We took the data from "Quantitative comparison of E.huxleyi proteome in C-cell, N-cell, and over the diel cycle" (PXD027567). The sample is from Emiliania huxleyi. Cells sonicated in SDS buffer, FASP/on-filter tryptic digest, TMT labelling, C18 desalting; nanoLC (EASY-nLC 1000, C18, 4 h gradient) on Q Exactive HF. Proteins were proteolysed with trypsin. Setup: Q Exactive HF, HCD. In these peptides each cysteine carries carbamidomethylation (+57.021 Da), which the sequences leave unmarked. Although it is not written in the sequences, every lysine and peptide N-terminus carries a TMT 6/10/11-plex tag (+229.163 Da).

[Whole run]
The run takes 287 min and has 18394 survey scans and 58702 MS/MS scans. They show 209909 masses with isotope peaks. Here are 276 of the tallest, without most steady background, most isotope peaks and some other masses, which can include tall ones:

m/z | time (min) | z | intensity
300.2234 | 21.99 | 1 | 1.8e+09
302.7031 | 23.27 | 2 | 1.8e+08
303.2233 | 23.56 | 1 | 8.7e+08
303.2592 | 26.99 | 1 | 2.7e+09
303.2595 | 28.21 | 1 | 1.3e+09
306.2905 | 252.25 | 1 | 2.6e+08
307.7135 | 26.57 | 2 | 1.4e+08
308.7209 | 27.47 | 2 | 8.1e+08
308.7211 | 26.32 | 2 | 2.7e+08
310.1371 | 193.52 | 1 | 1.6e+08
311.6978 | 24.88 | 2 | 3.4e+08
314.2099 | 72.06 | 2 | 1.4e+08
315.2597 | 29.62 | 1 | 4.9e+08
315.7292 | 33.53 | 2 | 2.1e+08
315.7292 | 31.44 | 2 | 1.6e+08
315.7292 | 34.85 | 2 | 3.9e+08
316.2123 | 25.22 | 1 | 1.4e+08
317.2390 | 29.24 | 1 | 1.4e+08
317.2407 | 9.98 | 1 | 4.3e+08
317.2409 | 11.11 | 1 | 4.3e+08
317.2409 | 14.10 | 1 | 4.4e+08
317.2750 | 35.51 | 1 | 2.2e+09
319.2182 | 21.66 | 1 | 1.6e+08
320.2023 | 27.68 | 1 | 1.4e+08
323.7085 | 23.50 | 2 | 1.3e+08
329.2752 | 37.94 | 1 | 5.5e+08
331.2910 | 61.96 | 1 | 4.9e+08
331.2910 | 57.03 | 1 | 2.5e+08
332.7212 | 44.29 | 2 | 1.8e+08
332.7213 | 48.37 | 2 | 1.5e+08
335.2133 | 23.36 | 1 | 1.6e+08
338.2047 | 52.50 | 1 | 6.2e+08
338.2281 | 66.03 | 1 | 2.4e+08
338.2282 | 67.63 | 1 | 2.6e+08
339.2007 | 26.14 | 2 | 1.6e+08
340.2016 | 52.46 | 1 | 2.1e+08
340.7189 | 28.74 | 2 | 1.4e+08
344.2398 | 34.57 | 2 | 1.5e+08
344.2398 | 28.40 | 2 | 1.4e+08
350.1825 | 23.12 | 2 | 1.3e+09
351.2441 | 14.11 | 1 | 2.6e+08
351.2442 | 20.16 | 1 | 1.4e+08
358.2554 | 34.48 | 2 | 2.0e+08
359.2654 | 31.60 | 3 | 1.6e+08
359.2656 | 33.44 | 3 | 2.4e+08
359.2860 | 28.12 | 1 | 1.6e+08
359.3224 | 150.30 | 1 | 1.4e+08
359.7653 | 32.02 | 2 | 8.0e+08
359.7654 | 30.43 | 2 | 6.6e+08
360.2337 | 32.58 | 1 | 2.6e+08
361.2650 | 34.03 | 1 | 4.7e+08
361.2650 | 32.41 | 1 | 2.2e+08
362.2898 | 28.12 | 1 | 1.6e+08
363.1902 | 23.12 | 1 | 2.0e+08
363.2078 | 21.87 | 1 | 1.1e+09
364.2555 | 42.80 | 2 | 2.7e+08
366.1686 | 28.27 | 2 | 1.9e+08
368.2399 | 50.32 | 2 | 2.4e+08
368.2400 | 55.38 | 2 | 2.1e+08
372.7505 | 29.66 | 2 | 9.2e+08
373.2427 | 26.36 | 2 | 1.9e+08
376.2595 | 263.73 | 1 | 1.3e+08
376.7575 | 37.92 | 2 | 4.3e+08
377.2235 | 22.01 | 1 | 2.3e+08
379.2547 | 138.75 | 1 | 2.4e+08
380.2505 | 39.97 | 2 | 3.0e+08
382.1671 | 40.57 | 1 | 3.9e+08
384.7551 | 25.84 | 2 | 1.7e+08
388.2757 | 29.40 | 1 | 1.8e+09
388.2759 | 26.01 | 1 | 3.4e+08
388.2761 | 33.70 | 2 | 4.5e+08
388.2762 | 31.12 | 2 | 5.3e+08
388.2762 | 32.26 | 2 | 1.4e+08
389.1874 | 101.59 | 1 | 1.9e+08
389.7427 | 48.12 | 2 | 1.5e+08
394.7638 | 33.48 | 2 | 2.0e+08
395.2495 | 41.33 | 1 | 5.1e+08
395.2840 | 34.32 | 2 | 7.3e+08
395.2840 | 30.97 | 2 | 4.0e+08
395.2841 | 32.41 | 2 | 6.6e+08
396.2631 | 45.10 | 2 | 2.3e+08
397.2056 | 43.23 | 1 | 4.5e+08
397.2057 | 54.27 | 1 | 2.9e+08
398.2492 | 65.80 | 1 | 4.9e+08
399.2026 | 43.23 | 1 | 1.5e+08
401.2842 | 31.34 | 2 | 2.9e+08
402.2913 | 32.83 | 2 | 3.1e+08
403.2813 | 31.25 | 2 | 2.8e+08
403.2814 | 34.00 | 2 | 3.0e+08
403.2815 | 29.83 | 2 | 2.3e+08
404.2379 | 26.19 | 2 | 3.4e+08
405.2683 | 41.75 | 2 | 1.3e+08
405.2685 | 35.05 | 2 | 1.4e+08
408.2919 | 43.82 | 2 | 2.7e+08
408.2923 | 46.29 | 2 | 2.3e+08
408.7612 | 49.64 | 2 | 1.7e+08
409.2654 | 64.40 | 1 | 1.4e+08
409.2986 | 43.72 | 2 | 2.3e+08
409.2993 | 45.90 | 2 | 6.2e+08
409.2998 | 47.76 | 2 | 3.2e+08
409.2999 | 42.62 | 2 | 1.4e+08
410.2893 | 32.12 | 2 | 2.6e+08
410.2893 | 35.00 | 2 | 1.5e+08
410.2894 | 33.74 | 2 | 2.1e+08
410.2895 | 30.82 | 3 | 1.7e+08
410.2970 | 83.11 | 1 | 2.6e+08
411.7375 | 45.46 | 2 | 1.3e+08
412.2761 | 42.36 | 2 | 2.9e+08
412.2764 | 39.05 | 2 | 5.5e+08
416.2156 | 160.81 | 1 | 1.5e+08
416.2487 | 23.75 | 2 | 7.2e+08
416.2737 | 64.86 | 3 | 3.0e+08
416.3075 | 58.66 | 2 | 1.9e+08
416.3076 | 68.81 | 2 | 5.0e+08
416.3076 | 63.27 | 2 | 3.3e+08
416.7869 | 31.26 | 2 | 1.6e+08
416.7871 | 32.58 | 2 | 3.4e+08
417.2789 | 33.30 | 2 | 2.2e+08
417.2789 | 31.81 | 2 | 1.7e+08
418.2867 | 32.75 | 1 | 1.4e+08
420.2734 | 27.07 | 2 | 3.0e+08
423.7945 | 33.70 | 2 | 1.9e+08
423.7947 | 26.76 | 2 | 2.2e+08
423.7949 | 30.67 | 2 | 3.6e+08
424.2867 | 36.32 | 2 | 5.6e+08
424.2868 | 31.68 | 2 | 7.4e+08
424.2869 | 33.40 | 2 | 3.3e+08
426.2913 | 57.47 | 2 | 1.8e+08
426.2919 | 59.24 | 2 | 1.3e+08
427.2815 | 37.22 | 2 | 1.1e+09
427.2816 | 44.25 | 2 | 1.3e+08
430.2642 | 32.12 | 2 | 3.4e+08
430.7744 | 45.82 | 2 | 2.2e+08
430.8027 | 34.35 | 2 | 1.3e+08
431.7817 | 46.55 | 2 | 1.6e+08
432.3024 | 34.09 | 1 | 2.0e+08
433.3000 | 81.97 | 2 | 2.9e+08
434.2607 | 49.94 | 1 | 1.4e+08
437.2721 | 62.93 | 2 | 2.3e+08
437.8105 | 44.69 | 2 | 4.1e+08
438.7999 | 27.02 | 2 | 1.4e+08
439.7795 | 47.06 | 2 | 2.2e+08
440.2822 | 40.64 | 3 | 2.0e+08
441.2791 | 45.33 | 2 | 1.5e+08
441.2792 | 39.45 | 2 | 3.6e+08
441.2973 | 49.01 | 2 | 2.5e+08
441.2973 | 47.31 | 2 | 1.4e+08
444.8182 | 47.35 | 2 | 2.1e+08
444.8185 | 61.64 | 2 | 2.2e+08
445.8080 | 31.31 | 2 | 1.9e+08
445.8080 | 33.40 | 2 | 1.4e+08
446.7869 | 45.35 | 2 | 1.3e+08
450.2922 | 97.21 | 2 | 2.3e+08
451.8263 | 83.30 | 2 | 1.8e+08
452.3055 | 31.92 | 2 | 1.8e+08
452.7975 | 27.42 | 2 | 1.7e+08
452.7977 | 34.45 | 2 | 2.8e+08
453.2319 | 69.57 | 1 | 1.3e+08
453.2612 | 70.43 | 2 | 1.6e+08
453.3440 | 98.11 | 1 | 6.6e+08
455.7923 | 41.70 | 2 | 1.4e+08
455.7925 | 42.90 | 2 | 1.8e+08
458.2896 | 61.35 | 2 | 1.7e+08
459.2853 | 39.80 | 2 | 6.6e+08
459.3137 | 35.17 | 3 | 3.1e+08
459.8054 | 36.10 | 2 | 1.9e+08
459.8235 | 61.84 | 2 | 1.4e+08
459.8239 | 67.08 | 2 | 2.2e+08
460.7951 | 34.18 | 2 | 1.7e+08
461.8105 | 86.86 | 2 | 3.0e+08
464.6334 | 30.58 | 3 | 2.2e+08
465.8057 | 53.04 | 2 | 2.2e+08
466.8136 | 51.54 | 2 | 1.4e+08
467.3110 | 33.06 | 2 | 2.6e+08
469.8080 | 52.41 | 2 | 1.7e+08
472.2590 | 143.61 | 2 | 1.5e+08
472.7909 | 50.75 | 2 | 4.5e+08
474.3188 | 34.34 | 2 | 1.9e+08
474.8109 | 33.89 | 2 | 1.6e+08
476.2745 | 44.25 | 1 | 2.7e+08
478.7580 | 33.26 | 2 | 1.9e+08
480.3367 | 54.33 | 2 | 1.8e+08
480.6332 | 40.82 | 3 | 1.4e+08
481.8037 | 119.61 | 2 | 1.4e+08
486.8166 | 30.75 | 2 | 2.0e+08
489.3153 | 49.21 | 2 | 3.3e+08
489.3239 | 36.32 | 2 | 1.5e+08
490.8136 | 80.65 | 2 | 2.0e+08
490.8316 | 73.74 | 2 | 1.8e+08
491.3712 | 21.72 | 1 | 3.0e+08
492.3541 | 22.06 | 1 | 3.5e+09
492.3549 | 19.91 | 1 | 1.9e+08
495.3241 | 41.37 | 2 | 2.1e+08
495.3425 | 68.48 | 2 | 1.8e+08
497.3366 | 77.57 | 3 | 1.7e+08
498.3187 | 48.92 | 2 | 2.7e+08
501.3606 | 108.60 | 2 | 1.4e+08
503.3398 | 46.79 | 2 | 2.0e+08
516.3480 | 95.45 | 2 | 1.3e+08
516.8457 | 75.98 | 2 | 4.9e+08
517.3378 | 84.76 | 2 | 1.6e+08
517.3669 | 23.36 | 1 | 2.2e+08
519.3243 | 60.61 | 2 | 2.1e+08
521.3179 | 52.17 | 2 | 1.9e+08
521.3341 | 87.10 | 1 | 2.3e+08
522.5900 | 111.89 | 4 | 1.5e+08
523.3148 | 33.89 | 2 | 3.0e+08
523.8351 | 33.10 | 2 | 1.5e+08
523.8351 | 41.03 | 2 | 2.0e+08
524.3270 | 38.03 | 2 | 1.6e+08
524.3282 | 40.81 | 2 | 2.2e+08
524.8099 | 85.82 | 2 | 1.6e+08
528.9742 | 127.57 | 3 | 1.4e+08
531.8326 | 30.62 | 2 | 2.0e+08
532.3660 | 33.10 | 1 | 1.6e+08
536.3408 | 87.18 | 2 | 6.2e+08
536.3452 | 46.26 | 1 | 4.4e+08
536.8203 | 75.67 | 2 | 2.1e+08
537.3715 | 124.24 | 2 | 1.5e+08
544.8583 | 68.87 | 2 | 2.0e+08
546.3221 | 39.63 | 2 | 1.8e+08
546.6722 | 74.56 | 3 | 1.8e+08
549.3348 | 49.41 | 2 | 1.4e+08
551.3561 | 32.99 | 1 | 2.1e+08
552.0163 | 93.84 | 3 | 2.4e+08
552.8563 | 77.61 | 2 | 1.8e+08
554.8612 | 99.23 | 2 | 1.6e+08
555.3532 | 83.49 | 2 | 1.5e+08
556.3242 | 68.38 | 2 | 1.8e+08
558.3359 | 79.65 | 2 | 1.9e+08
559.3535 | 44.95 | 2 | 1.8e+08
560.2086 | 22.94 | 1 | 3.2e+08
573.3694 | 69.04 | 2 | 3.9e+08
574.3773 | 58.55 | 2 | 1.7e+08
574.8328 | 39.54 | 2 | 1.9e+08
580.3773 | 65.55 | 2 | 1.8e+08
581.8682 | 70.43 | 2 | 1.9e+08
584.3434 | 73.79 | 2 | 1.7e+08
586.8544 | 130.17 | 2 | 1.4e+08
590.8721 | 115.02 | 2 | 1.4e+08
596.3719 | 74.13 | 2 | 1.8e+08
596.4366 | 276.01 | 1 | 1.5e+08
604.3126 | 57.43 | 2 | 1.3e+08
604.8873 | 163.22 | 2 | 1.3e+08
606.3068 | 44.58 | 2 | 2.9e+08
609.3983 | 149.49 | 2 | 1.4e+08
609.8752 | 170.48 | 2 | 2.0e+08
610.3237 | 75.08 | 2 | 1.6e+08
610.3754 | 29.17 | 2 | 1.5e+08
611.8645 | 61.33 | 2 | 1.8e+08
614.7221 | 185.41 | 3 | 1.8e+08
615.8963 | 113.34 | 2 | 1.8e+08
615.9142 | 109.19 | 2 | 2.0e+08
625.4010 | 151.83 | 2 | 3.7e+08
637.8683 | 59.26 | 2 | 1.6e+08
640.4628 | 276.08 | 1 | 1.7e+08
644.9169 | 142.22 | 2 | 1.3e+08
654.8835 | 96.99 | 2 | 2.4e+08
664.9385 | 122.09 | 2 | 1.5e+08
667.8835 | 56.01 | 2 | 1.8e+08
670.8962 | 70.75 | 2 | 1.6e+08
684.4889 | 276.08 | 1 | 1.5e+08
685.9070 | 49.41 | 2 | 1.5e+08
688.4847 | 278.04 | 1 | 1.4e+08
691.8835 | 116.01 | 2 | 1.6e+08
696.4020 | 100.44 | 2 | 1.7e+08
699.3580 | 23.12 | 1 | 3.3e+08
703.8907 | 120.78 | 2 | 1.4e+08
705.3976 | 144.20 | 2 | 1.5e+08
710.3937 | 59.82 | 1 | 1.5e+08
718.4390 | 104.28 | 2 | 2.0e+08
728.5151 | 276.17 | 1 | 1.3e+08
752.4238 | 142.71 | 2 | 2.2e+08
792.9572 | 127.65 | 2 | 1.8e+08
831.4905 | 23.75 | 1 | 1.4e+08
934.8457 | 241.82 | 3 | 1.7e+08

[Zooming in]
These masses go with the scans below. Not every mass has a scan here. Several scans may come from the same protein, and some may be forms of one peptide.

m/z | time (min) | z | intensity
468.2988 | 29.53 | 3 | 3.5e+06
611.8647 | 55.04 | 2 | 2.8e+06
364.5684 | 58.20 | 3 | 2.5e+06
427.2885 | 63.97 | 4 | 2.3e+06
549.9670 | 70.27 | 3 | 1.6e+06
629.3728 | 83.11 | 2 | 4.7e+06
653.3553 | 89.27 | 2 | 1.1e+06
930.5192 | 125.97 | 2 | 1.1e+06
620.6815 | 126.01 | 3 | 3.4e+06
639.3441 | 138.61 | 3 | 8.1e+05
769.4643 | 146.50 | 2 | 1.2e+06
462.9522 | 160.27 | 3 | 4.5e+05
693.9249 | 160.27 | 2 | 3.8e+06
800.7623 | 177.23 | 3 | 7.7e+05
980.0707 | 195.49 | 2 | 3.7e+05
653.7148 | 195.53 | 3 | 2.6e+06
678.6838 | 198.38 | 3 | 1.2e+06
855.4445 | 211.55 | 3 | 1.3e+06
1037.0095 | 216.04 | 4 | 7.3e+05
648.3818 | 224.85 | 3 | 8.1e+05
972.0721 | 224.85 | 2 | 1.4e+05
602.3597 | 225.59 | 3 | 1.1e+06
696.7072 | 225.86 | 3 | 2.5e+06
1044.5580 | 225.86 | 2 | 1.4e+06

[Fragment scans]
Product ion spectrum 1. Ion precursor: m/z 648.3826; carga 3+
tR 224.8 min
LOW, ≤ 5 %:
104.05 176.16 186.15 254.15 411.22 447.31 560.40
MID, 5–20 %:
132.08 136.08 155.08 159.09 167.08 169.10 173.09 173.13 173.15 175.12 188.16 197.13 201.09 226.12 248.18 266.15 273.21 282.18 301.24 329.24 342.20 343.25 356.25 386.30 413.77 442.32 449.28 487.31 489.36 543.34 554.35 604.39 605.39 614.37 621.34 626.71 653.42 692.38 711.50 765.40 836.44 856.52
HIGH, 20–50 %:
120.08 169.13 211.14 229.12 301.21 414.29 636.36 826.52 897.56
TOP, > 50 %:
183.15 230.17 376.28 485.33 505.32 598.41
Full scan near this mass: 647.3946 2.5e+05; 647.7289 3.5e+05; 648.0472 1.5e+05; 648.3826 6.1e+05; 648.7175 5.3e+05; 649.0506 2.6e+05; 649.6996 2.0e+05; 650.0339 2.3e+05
Peptide call: AIALLDAPLAEMEK
Reliability: 99%
Alternative assignments: none
Fragment matches: 376.28: y1, 505.32: y2, 636.36: y3, 765.40: y4, 836.44: y5, 301.21: b1, 414.29: b2, 485.33: b3, 598.41: b4, 711.50: b5, 826.52: b6, 897.56: b7, 487.31: y2-18, 273.21: a1, 386.30: a2, 169.10: internal AP, 173.09: internal AE-28, 183.15: internal PL-28, 201.09: internal AE, 211.14: internal PL, 229.12: internal LD, 282.18: internal APL, 342.20: internal LLD, 411.22: internal PLAE, 104.05: imm. M, 230.17: tag ion

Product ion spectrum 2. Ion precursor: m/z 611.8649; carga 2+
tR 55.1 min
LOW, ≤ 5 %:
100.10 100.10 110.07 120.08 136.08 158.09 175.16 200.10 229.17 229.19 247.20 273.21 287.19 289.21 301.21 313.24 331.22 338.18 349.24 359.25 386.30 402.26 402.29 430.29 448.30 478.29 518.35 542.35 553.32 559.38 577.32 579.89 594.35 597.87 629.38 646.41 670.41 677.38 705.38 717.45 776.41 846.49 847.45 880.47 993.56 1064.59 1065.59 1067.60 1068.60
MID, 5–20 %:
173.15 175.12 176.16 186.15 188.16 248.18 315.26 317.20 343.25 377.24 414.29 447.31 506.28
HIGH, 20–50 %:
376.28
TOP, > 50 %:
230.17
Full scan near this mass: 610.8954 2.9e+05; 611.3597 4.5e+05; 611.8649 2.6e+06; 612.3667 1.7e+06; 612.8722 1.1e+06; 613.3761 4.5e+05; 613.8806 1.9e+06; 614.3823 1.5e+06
Peptide call: FEAQAAK
Reliability: 99%
Alternative assignments: none
Fragment matches: 376.28: y1, 447.31: y2, 518.35: y3, 646.41: y4, 717.45: y5, 846.49: y6, 377.24: b1, 506.28: b2, 577.32: b3, 705.38: b4, 776.41: b5, 847.45: b6, 359.25: y1-17, 430.29: y2-17, 629.38: y4-17, 349.24: a1, 478.29: a2, 677.38: a4, 120.08: imm. F, 230.17: tag ion

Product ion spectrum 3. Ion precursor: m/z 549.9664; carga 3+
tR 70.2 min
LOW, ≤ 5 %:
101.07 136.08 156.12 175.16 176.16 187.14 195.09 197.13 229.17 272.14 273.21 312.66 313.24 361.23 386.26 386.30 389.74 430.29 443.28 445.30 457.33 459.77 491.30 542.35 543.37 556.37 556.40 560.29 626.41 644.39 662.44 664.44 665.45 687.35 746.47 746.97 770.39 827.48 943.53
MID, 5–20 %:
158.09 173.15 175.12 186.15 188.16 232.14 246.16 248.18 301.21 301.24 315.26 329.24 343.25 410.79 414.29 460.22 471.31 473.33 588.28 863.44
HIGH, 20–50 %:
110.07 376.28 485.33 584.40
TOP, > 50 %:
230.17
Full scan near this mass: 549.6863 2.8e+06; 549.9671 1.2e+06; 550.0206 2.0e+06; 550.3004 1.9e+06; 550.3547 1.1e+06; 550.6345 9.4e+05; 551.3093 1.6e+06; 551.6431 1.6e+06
Peptide call: LAAVHGGTYM(ox)LNR
Reliability: 98%
Alternative assignments: none
Fragment matches: 175.12: y1, 343.25: b1, 414.29: b2, 485.33: b3, 584.40: b4, 361.23: b5^2, 389.74: b6^2, 158.09: y1-17, 272.14: y2-17, 863.44: y8-64, 459.77: b8-18^2, 315.26: a1, 386.30: a2, 457.33: a3, 556.40: a4, 110.07: imm. H, 136.08: imm. Y, 230.17: tag ion

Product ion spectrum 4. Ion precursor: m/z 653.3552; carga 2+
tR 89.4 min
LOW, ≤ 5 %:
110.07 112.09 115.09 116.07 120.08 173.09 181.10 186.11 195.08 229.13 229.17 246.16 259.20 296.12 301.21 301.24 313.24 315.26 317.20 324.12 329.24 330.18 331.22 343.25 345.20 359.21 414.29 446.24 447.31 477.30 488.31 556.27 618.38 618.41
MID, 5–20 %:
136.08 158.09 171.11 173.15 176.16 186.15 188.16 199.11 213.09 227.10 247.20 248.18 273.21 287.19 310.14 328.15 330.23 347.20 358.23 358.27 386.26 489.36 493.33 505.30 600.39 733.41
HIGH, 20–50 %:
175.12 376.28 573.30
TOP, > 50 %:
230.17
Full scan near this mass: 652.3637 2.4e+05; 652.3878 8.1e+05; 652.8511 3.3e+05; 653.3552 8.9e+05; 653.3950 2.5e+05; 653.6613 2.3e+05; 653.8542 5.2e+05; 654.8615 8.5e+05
Peptide call: QFLDPETAR
Reliability: 90%
Alternative assignments: none
Fragment matches: 175.12: y1, 246.16: y2, 347.20: y3, 573.30: y5, 358.23: b1, 505.30: b2, 618.38: b3, 733.41: b4, 158.09: y1-17, 229.13: y2-17, 330.18: y3-17, 556.27: y5-17, 330.23: a1, 477.30: a2, 310.14: internal PET-18, 328.15: internal PET, 112.09: imm. R-17, 120.08: imm. F, 230.17: tag ion

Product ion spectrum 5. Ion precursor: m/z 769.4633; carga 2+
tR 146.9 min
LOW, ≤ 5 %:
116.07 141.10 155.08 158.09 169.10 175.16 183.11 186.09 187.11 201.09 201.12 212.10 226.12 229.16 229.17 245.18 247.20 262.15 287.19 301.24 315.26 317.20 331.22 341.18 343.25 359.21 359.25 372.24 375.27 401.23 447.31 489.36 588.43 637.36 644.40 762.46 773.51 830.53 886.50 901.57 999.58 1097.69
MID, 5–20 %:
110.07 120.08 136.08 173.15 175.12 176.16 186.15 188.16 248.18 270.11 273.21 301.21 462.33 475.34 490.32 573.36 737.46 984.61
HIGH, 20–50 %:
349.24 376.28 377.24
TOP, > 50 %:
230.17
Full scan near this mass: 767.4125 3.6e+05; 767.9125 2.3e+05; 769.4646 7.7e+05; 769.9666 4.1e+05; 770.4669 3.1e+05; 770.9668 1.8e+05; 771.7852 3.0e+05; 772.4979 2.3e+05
Peptide call: FIM(ox)AGGQLVK
Reliability: 99%
Alternative assignments: none
Fragment matches: 376.28: y1, 475.34: y2, 588.43: y3, 773.51: y5, 830.53: y6, 901.57: y7, 377.24: b1, 490.32: b2, 637.36: b3, 359.25: y1-17, 984.61: y8-64, 1097.69: y9-64, 573.36: b3-64, 644.40: b4-64, 886.50: b7-64, 999.58: b8-64, 349.24: a1, 462.33: a2, 737.46: precursor-64^2, 186.09: internal AGG, 120.08: imm. F, 230.17: tag ion

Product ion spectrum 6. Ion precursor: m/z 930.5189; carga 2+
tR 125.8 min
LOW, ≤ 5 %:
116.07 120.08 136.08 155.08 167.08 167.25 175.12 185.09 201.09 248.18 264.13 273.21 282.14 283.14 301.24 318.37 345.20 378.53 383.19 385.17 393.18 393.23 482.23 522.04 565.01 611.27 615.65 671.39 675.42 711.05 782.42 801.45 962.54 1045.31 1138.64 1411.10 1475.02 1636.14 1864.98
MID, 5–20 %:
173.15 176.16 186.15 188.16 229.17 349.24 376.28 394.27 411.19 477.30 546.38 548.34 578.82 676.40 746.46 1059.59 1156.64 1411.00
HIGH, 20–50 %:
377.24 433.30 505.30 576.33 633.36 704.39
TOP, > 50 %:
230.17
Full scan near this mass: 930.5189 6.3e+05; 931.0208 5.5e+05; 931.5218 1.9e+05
Peptide call: FQAGAPPSEAELGK
Reliability: 99%
Alternative assignments: none
Fragment matches: 376.28: y1, 433.30: y2, 546.38: y3, 675.42: y4, 746.46: y5, 962.54: y7, 1059.59: y8, 1156.64: y9, 578.82: y9^2, 377.24: b1, 505.30: b2, 576.33: b3, 633.36: b4, 704.39: b5, 801.45: b6, 1138.64: y9-18, 349.24: a1, 477.30: a2, 548.34: a3, 676.40: a5, 167.08: internal PS-18, 185.09: internal PS, 201.09: internal EA, 264.13: internal PPS-18, 282.14: internal PPS, 385.17: internal PSEA, 411.19: internal PPSE, 482.23: internal PPSEA, 611.27: internal PPSEAE, 120.08: imm. F, 230.17: tag ion

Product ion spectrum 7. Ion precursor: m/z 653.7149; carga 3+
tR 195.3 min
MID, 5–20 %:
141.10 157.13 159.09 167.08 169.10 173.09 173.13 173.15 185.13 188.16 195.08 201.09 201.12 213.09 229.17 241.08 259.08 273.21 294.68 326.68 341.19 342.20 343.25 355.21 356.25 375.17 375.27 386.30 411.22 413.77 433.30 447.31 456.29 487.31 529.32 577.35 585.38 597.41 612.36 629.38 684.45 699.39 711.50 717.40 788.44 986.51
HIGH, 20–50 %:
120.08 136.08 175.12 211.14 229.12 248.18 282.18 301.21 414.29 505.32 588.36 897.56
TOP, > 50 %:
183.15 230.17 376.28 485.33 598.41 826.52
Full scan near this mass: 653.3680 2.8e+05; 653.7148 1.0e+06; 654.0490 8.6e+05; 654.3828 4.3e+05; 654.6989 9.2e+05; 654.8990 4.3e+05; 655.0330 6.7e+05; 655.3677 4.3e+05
Compared with scan 1, the neutral mass is about 16.00 Da heavier. The peaks in common include scan 1's b2, b3, b4, b5, b6, b7, y1 and y2.
Peptide call: AIALLDAPLAEM(ox)EK
Reliability: 99%
Alternative assignments: none
Fragment matches: 376.28: y1, 505.32: y2, 326.68: y3^2, 301.21: b1, 414.29: b2, 485.33: b3, 598.41: b4, 711.50: b5, 826.52: b6, 897.56: b7, 487.31: y2-18, 588.36: y3-64, 294.68: y3-64^2, 717.40: y4-64, 788.44: y5-64, 273.21: a1, 386.30: a2, 141.10: internal AP-28, 157.13: internal IA-28, 169.10: internal AP, 173.09: internal AE-28, 183.15: internal PL-28, 185.13: internal IA, 201.09: internal AE, 201.12: internal LD-28, 211.14: internal PL, 229.12: internal LD, 282.18: internal APL, 342.20: internal LLD, 411.22: internal PLAE, 230.17: tag ion

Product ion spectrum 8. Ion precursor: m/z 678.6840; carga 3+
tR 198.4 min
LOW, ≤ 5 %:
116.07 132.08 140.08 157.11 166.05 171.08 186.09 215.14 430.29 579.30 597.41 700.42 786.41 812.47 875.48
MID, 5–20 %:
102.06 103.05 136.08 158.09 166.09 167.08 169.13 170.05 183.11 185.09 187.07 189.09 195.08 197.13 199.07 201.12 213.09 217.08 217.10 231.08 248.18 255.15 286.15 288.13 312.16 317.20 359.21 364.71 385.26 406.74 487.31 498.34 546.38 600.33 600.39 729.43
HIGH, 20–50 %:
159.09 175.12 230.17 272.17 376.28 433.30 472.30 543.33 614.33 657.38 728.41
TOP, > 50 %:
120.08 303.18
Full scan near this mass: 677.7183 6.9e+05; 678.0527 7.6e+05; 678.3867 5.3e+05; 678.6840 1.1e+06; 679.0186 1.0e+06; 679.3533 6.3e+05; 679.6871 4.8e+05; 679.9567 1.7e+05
Peptide call: ELANAFSELTDPVDQR
Reliability: 99%
Alternative assignments: none
Fragment matches: 175.12: y1, 303.18: y2, 614.33: y5, 359.21: b1, 472.30: b2, 543.33: b3, 657.38: b4, 728.41: b5, 875.48: b6, 157.11: y1-18, 158.09: y1-17, 286.15: y2-17, 700.42: a5, 169.13: internal PV-28, 185.09: internal DP-28, 186.09: internal AN, 189.09: internal SE-28, 197.13: internal PV, 199.07: internal SE-18, 213.09: internal DP, 215.14: internal LT, 217.08: internal SE, 312.16: internal DPV, 102.06: imm. E, 120.08: imm. F, 230.17: tag ion

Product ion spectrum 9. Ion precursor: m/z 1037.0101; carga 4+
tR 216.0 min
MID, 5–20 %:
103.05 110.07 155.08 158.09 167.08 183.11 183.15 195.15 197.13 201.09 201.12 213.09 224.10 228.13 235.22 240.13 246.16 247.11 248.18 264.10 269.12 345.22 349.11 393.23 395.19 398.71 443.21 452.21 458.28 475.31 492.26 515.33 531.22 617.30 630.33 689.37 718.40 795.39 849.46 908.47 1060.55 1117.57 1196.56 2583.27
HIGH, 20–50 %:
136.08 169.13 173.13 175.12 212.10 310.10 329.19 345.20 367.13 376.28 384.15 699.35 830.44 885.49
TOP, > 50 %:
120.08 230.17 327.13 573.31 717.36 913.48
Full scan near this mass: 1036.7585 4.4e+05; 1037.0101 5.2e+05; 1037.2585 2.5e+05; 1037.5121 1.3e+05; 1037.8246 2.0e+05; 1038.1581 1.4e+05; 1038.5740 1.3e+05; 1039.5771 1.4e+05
Peptide call: DLDGSPVFGPNDLSLEYAEDGTVAGVVNHDGEEAVVAR as its M+2 isotope
Reliability: 90%
Alternative assignments: none
Fragment matches: 175.12: y1, 246.16: y2, 345.22: y3, 515.33: y5, 830.44: y8, 1196.56: y11, 345.20: b1, 458.28: b2, 573.31: b3, 630.33: b4, 717.36: b5, 913.48: b7, 1060.55: b8, 1117.57: b9, 158.09: y1-17, 699.35: b5-18, 689.37: a5, 885.49: a7, 155.08: internal GP, 169.13: internal PV-28, 173.13: internal LS-28, 183.11: internal LS-18, 197.13: internal PV, 201.09: internal AE, 201.12: internal LS, 212.10: internal PN, 228.13: internal VAG, 269.12: internal GPN, 327.13: internal PND, 384.15: internal GPND, 110.07: imm. H, 120.08: imm. F, 136.08: imm. Y, 230.17: tag ion

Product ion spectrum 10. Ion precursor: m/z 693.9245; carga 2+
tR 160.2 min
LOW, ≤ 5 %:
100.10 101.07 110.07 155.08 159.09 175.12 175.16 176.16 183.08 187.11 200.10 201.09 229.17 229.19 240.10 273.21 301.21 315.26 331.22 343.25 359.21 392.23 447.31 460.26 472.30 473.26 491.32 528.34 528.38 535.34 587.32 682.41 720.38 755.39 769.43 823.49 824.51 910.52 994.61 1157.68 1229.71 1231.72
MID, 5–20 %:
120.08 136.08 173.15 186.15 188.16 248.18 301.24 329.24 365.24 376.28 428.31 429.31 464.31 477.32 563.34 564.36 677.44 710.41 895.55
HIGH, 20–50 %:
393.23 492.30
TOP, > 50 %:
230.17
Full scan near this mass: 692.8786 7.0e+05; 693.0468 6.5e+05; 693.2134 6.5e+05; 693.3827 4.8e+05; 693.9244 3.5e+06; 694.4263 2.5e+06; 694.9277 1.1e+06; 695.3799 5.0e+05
Peptide call: YVAFLSTK
Reliability: 99%
Alternative assignments: none
Fragment matches: 376.28: y1, 477.32: y2, 564.36: y3, 677.44: y4, 824.51: y5, 895.55: y6, 994.61: y7, 393.23: b1, 492.30: b2, 563.34: b3, 710.41: b4, 823.49: b5, 910.52: b6, 365.24: a1, 464.31: a2, 535.34: a3, 682.41: a4, 120.08: imm. F, 136.08: imm. Y, 230.17: tag ion

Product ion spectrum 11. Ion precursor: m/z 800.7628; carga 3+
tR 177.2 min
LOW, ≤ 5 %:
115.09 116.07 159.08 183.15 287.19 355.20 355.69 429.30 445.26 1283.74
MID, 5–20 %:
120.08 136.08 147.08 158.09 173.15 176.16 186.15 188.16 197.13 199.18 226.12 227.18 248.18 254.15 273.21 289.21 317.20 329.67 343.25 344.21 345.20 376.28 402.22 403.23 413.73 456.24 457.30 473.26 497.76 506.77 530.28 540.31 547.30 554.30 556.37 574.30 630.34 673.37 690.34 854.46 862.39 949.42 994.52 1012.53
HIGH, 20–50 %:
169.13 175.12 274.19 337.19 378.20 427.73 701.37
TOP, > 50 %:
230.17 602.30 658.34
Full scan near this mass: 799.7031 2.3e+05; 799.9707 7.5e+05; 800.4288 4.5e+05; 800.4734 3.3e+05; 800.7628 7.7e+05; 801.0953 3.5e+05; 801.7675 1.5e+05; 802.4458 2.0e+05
Peptide call: EGGGQPVGTLLLVSGDSAEEVR as its M+1 isotope
Reliability: 99%
Alternative assignments: none
Fragment matches: 175.12: y1, 274.19: y2, 403.23: y3, 690.34: y6, 862.39: y8, 949.42: y9, 473.26: b3, 530.28: b4, 658.34: b5, 854.46: b7, 1012.53: b9, 158.09: y1-17, 994.52: b9-18, 445.26: a3, 630.34: a5, 254.15: internal PVG, 355.20: internal PVGT, 230.17: tag ion

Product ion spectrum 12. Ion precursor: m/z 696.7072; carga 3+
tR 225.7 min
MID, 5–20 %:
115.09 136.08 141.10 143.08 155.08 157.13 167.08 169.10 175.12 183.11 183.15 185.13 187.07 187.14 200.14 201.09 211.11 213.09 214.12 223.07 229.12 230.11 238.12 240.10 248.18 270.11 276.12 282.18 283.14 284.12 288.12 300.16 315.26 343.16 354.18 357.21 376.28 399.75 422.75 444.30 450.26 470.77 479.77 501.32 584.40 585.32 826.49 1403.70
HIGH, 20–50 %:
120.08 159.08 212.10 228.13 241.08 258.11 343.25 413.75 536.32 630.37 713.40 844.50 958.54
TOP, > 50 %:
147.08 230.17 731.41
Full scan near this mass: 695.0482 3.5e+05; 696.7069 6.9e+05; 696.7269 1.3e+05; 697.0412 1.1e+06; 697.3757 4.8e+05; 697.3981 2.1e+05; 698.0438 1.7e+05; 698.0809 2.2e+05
Peptide call: ITGETLNLDALAAAASAEQ
Reliability: 99%
Alternative assignments: none
Fragment matches: 147.08: y1, 276.12: y2, 343.25: b1, 444.30: b2, 501.32: b3, 630.37: b4, 731.41: b5, 844.50: b6, 958.54: b7, 258.11: y2-18, 713.40: b5-18, 826.49: b6-18, 315.26: a1, 212.10: internal AAS-18, 214.12: internal AAA, 230.11: internal AAS, 270.11: internal TGE-18, 288.12: internal TGE, 300.16: internal LDA, 343.16: internal NLD, 230.17: tag ion

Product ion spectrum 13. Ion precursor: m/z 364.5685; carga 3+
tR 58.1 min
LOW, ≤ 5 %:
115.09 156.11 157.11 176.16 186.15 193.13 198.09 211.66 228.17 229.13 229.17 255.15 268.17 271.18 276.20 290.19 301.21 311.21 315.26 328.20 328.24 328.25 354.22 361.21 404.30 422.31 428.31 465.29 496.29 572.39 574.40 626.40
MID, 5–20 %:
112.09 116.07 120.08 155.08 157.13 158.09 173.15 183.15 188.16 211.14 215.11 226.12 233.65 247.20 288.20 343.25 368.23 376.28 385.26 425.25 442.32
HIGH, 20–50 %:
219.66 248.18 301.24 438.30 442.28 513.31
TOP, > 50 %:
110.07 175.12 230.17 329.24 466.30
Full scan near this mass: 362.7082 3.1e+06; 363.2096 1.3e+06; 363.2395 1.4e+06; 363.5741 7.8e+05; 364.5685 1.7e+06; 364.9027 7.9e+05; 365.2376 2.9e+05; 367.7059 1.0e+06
Peptide call: VHLAGPLR
Reliability: 99%
Alternative assignments: none
Fragment matches: 175.12: y1, 288.20: y2, 385.26: y3, 193.13: y3^2, 442.28: y4, 513.31: y5, 626.40: y6, 329.24: b1, 466.30: b2, 233.65: b2^2, 290.19: b3^2, 354.22: b5^2, 157.11: y1-18, 158.09: y1-17, 271.18: y2-17, 368.23: y3-17, 425.25: y4-17, 496.29: y5-17, 301.24: a1, 438.30: a2, 155.08: internal GP, 183.15: internal PL-28, 211.14: internal PL, 226.12: internal AGP, 268.17: internal GPL, 110.07: imm. H, 112.09: imm. R-17, 230.17: tag ion

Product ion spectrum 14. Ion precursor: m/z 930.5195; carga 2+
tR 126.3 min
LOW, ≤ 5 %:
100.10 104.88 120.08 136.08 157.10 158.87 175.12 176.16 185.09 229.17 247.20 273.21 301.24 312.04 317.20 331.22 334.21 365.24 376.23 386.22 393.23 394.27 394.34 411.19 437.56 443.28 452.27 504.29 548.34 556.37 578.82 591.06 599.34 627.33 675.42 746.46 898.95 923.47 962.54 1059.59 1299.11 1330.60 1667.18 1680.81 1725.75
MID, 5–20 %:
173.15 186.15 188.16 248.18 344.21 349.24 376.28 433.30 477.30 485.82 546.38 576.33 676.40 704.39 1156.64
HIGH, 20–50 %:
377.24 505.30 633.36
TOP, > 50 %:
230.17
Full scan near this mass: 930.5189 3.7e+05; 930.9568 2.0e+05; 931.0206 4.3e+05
Same precursor as scan 6. Shared peaks include scan 6's y2, y3, y4, y5, y7, y8, y9 and y9^2.
Peptide call: FQAGAPPSEAELGK
Reliability: 99%
Alternative assignments: none
Fragment matches: 376.28: y1, 433.30: y2, 546.38: y3, 675.42: y4, 746.46: y5, 962.54: y7, 1059.59: y8, 1156.64: y9, 578.82: y9^2, 377.24: b1, 505.30: b2, 576.33: b3, 633.36: b4, 704.39: b5, 349.24: a1, 477.30: a2, 548.34: a3, 676.40: a5, 157.10: internal PS-28, 185.09: internal PS, 411.19: internal PPSE, 120.08: imm. F, 230.17: tag ion

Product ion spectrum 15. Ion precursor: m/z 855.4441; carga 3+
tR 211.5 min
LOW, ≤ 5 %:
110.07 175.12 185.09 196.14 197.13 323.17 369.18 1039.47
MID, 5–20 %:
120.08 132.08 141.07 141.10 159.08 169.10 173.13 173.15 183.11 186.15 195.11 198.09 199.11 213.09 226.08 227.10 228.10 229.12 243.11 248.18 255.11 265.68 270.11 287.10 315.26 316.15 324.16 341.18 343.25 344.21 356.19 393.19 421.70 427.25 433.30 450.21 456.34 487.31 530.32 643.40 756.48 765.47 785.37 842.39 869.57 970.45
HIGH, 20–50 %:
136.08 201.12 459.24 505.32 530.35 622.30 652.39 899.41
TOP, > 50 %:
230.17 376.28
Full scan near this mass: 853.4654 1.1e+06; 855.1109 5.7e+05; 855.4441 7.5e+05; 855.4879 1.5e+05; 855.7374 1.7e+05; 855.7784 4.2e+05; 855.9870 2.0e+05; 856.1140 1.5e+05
Peptide call: NDYYGGASASLDINQLFEK as its M+1 isotope
Reliability: 99%
Alternative assignments: none
Fragment matches: 376.28: y1, 505.32: y2, 652.39: y3, 765.47: y4, 344.21: b1, 459.24: b2, 622.30: b3, 785.37: b4, 842.39: b5, 899.41: b6, 970.45: b7, 487.31: y2-18, 1039.47: b8-18, 141.07: internal AS-18, 159.08: internal AS, 173.13: internal SL-28, 183.11: internal SL-18, 201.12: internal SL, 229.12: internal LD, 243.11: internal NQ, 316.15: internal SLD, 356.19: internal INQ, 120.08: imm. F, 136.08: imm. Y, 230.17: tag ion

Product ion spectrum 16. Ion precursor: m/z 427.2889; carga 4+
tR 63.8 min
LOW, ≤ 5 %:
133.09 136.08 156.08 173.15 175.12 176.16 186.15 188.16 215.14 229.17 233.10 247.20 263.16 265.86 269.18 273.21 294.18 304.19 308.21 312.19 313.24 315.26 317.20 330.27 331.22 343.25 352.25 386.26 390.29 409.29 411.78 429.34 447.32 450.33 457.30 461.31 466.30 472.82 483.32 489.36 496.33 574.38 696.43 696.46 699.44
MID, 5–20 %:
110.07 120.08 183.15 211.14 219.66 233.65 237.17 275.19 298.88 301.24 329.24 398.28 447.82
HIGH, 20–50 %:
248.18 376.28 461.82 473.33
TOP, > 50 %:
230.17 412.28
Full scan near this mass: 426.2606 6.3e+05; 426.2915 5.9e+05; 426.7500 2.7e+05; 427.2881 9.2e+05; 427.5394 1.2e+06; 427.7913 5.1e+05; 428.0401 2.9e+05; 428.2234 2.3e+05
Peptide call: VHKVPLTPK
Reliability: 99%
Alternative assignments: none
Fragment matches: 376.28: y1, 473.33: y2, 237.17: y2^2, 574.38: y3, 329.24: b1, 466.30: b2, 233.65: b2^2, 412.28: b3^2, 275.19: b3^3, 461.82: b4^2, 308.21: b4^3, 301.24: a1, 183.15: internal PL-28, 211.14: internal PL, 215.14: internal LT, 294.18: internal PLT-18, 312.19: internal PLT, 110.07: imm. H, 230.17: tag ion

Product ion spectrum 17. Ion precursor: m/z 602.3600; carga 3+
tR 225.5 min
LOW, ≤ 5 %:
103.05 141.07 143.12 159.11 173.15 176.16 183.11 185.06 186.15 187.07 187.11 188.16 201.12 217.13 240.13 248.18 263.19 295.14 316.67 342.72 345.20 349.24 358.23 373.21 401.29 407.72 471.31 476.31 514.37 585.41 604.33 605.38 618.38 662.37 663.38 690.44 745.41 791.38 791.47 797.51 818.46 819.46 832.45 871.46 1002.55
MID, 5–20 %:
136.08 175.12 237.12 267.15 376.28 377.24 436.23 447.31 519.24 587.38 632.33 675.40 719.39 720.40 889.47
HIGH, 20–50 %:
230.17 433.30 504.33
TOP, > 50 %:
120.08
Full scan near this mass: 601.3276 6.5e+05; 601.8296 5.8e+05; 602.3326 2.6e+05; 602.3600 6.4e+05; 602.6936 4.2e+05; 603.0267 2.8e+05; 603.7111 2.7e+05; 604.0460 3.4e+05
Peptide call: ECLLSGLLSVAGK
Reliability: 99%
Alternative assignments: none
Fragment matches: 376.28: y1, 433.30: y2, 504.33: y3, 690.44: y5, 587.38: y10^2, 519.24: b2, 632.33: b3, 745.41: b4, 832.45: b5, 889.47: b6, 1002.55: b7, 871.46: b6-18, 604.33: a3, 230.17: tag ion

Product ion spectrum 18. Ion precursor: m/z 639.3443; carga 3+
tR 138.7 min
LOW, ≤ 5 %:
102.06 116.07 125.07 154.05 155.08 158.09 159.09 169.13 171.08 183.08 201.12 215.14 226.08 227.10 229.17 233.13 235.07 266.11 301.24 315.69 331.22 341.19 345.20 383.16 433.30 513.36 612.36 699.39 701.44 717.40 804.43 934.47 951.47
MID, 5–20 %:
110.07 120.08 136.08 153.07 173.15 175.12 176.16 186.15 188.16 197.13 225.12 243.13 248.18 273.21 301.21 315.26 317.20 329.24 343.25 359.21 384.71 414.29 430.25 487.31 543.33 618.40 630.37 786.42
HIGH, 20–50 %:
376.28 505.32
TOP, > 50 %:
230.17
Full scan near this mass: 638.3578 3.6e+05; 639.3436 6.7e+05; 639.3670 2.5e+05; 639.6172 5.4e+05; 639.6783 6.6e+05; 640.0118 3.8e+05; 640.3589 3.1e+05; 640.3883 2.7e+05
Peptide call: EALSSSM(ox)LSM(ox)LEK
Reliability: 99%
Alternative assignments: none
Fragment matches: 376.28: y1, 505.32: y2, 618.40: y3, 359.21: b1, 430.25: b2, 543.33: b3, 630.37: b4, 717.40: b5, 804.43: b6, 951.47: b7, 487.31: y2-18, 701.44: y4-64, 612.36: b4-18, 699.39: b5-18, 786.42: b6-18, 331.22: a1, 102.06: imm. E, 230.17: tag ion

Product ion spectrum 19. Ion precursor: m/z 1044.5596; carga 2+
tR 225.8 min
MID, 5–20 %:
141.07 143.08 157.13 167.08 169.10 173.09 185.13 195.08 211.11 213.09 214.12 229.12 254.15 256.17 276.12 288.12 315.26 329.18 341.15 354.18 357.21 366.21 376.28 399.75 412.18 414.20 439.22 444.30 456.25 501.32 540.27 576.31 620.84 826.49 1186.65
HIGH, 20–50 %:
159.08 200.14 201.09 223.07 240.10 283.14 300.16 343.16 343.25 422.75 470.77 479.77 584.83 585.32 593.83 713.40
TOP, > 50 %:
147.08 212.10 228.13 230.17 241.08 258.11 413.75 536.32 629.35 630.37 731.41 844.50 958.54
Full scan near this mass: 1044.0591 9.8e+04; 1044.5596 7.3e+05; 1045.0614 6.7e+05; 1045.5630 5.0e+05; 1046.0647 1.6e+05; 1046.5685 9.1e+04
Same neutral mass as scan 12, in a different charge state and at about the same time. Shared peaks include that scan's b2, b3, b4, b5, b6, b7, y1 and y2.
Peptide call: ITGETLNLDALAAAASAEQ
Reliability: 99%
Alternative assignments: none
Fragment matches: 147.08: y1, 276.12: y2, 343.25: b1, 444.30: b2, 501.32: b3, 630.37: b4, 731.41: b5, 844.50: b6, 958.54: b7, 1186.65: b9, 258.11: y2-18, 713.40: b5-18, 826.49: b6-18, 315.26: a1, 214.12: internal AAA, 256.17: internal ALA, 288.12: internal TGE, 300.16: internal LDA, 329.18: internal TLN, 343.16: internal NLD, 414.20: internal NLDA, 456.25: internal LNLD, 230.17: tag ion

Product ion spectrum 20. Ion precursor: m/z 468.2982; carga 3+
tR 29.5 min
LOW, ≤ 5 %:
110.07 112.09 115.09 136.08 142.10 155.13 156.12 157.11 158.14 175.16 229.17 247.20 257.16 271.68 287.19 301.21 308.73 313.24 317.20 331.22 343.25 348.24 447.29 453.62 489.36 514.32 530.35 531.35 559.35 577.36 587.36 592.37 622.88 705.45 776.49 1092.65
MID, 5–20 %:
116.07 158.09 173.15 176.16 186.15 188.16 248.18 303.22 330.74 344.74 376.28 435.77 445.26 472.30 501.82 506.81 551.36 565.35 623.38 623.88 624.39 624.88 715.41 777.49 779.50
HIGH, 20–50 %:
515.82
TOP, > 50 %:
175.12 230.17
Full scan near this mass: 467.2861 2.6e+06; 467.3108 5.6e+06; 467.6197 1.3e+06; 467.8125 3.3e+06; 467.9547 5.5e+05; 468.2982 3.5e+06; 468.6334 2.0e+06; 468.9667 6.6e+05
Peptide call: TKPTGSVVR
Reliability: 99%
Alternative assignments: none
Fragment matches: 175.12: y1, 715.41: y7, 331.22: b1, 344.74: b2^2, 472.30: b5^2, 515.82: b6^2, 565.35: b7^2, 157.11: y1-18, 158.09: y1-17, 257.16: y2-17, 506.81: b6-18^2, 303.22: a1, 112.09: imm. R-17, 230.17: tag ion

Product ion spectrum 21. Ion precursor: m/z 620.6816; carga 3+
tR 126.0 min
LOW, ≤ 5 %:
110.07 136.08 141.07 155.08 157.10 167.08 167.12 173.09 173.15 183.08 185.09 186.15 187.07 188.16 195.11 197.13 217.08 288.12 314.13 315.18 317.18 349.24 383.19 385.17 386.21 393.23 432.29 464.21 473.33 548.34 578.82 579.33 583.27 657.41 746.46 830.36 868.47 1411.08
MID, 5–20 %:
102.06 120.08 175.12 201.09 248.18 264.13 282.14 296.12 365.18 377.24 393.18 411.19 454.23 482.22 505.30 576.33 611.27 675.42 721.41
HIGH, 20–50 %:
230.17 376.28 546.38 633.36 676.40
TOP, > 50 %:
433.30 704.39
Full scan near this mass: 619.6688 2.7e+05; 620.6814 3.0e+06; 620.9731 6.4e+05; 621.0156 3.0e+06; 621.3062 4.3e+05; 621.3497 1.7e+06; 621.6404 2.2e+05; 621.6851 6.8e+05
The same neutral mass as scan 6, in a different charge state and at about the same time. Recurring here: that scan's b4, b5, y1, y2, y3, y4, y5 and y9^2.
Peptide call: FQAGAPPSEAELGK
Reliability: 99%
Alternative assignments: none
Fragment matches: 376.28: y1, 433.30: y2, 546.38: y3, 675.42: y4, 746.46: y5, 578.82: y9^2, 377.24: b1, 505.30: b2, 576.33: b3, 633.36: b4, 704.39: b5, 657.41: y4-18, 349.24: a1, 548.34: a3, 676.40: a5, 157.10: internal PS-28, 167.08: internal PS-18, 167.12: internal PP-28, 173.09: internal EA-28, 183.08: internal EA-18, 185.09: internal PS, 195.11: internal PP, 201.09: internal EA, 217.08: internal SE, 264.13: internal PPS-18, 282.14: internal PPS, 288.12: internal SEA, 296.12: internal PSE-18, 314.13: internal PSE, 385.17: internal PSEA, 411.19: internal PPSE, 482.22: internal PPSEA, 611.27: internal PPSEAE, 102.06: imm. E, 120.08: imm. F, 230.17: tag ion, 579.33: y9^2 13C

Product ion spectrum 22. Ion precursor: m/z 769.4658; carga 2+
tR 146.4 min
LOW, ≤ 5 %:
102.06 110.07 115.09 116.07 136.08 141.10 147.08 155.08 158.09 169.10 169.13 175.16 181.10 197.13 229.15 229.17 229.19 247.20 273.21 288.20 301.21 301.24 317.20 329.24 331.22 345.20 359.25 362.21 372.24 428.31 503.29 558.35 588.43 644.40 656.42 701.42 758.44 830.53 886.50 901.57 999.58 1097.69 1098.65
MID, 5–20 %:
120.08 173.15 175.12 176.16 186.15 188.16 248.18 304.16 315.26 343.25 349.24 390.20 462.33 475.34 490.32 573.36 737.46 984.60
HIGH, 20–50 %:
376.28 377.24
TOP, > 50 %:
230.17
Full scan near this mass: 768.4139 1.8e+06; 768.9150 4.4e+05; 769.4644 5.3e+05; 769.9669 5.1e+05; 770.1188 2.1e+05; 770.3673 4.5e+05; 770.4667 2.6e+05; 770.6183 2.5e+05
Same precursor as scan 5. Recurring here: scan 5's b1, b2, y1, y2, y3, y6 and y7.
Peptide call: FIM(ox)AGGQLVK
Reliability: 99%
Alternative assignments: none
Fragment matches: 376.28: y1, 475.34: y2, 588.43: y3, 830.53: y6, 901.57: y7, 377.24: b1, 490.32: b2, 359.25: y1-17, 984.60: y8-64, 1097.69: y9-64, 573.36: b3-64, 644.40: b4-64, 701.42: b5-64, 758.44: b6-64, 886.50: b7-64, 999.58: b8-64, 1098.65: b9-64, 349.24: a1, 462.33: a2, 737.46: precursor-64^2, 120.08: imm. F, 230.17: tag ion

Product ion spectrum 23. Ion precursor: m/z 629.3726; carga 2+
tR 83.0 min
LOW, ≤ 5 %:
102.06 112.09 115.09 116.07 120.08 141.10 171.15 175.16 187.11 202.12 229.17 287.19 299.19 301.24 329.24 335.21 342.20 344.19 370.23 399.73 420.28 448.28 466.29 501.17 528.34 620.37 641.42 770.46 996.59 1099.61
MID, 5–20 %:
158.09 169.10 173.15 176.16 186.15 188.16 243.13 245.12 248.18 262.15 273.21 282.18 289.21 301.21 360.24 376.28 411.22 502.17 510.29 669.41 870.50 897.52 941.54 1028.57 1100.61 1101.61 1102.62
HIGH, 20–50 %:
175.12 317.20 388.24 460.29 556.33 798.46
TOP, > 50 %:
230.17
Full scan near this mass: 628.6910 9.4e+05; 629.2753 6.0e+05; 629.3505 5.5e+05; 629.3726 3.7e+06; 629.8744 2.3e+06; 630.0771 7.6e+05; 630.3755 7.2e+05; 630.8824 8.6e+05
Peptide call: SAPALEVVSR
Reliability: 99%
Alternative assignments: none
Fragment matches: 175.12: y1, 262.15: y2, 460.29: y4, 870.50: y8, 941.54: y9, 317.20: b1, 388.24: b2, 556.33: b4, 669.41: b5, 798.46: b6, 897.52: b7, 996.59: b8, 158.09: y1-17, 245.12: y2-17, 344.19: y3-17, 370.23: b2-18, 289.21: a1, 360.24: a2, 528.34: a4, 641.42: a5, 770.46: a6, 620.37: precursor-18^2, 141.10: internal AP-28, 169.10: internal AP, 187.11: internal VS, 243.13: internal LE, 282.18: internal PAL, 342.20: internal LEV, 411.22: internal PALE, 510.29: internal PALEV, 102.06: imm. E, 112.09: imm. R-17, 230.17: tag ion

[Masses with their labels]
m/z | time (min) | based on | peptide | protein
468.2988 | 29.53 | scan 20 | TKPTGSVVR | Rab GDP dissociation inhibitor (A0A7S3W5N4)
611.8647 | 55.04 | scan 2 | FEAQAAK | lysine--tRNA ligase (R1F8A9)
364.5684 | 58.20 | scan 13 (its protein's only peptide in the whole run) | VHLAGPLR | Tubulin-specific chaperone D (A0A7S3SXD1) (rests on one peptide)
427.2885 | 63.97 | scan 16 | VHKVPLTPK | Rab GDP dissociation inhibitor (A0A7S3W5N4)
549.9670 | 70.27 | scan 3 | LAAVHGGTYM(ox)LNR | Rab GDP dissociation inhibitor (A0A7S3W5N4)
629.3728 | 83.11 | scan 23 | SAPALEVVSR | Rab GDP dissociation inhibitor (A0A7S3W5N4)
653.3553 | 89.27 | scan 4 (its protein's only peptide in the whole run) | QFLDPETAR | CRAL-TRIO domain-containing protein (R1EWG2) (rests on one peptide)
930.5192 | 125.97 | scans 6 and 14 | FQAGAPPSEAELGK | Rab GDP dissociation inhibitor (A0A7S3W5N4)
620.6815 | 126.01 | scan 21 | FQAGAPPSEAELGK | Rab GDP dissociation inhibitor (A0A7S3W5N4)
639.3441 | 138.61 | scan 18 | EALSSSM(ox)LSM(ox)LEK | Rab GDP dissociation inhibitor (A0A7S3W5N4)
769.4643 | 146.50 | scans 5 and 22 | FIM(ox)AGGQLVK | Rab GDP dissociation inhibitor (A0A7S3W5N4)
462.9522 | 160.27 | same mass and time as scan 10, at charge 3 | YVAFLSTK | Rab GDP dissociation inhibitor (A0A7S3W5N4)
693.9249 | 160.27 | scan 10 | YVAFLSTK | Rab GDP dissociation inhibitor (A0A7S3W5N4)
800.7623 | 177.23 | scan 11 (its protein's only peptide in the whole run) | EGGGQPVGTLLLVSGDSAEEVR as its M+1 isotope | Tubulin-specific chaperone D (A0A7S3SXD1) (rests on one peptide)
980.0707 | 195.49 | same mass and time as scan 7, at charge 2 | AIALLDAPLAEM(ox)EK | Rab GDP dissociation inhibitor (A0A7S3W5N4)
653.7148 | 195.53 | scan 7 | AIALLDAPLAEM(ox)EK | Rab GDP dissociation inhibitor (A0A7S3W5N4)
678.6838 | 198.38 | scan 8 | ELANAFSELTDPVDQR | lysine--tRNA ligase (R1F8A9)
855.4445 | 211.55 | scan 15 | NDYYGGASASLDINQLFEK as its M+1 isotope | Rab GDP dissociation inhibitor (A0A7S3W5N4)
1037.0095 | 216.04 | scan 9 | DLDGSPVFGPNDLSLEYAEDGTVAGVVNHDGEEAVVAR as its M+2 isotope | Rab GDP dissociation inhibitor (A0A7S3W5N4)
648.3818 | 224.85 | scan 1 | AIALLDAPLAEMEK | Rab GDP dissociation inhibitor (A0A7S3W5N4)
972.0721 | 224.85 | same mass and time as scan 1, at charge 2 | AIALLDAPLAEMEK | Rab GDP dissociation inhibitor (A0A7S3W5N4)
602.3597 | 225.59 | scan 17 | ECLLSGLLSVAGK | Rab GDP dissociation inhibitor (A0A7S3W5N4)
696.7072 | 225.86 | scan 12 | ITGETLNLDALAAAASAEQ | Rab GDP dissociation inhibitor (A0A7S3W5N4)
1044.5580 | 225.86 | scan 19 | ITGETLNLDALAAAASAEQ | Rab GDP dissociation inhibitor (A0A7S3W5N4)

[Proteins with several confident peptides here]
- Scans 1, 3, 5, 6, 7, 9, 10, 12, 14, 15, 16, 17, 18, 19, 20, 21, 22 and 23: 13 peptides of Rab GDP dissociation inhibitor (EHUX00137_LOCUS8543, A0A7S3W5N4). These scans cover residues 54-66, 74-106, 118-127, 163-184, 266-275, 310-360, 375-397, 435-442 and 523-541 of its 541 residues.
- Scans 2 and 8: 2 peptides of lysine--tRNA ligase (EMIHUDRAFT_456253, R1F8A9). These scans cover residues 402-417 and 420-426 of its 491 residues.
- Scans 11 and 13: 2 peptides of Tubulin-specific chaperone D (EHUX00137_LOCUS28465, A0A7S3SXD1). These scans cover residues 1097-1126 of its 1168 residues.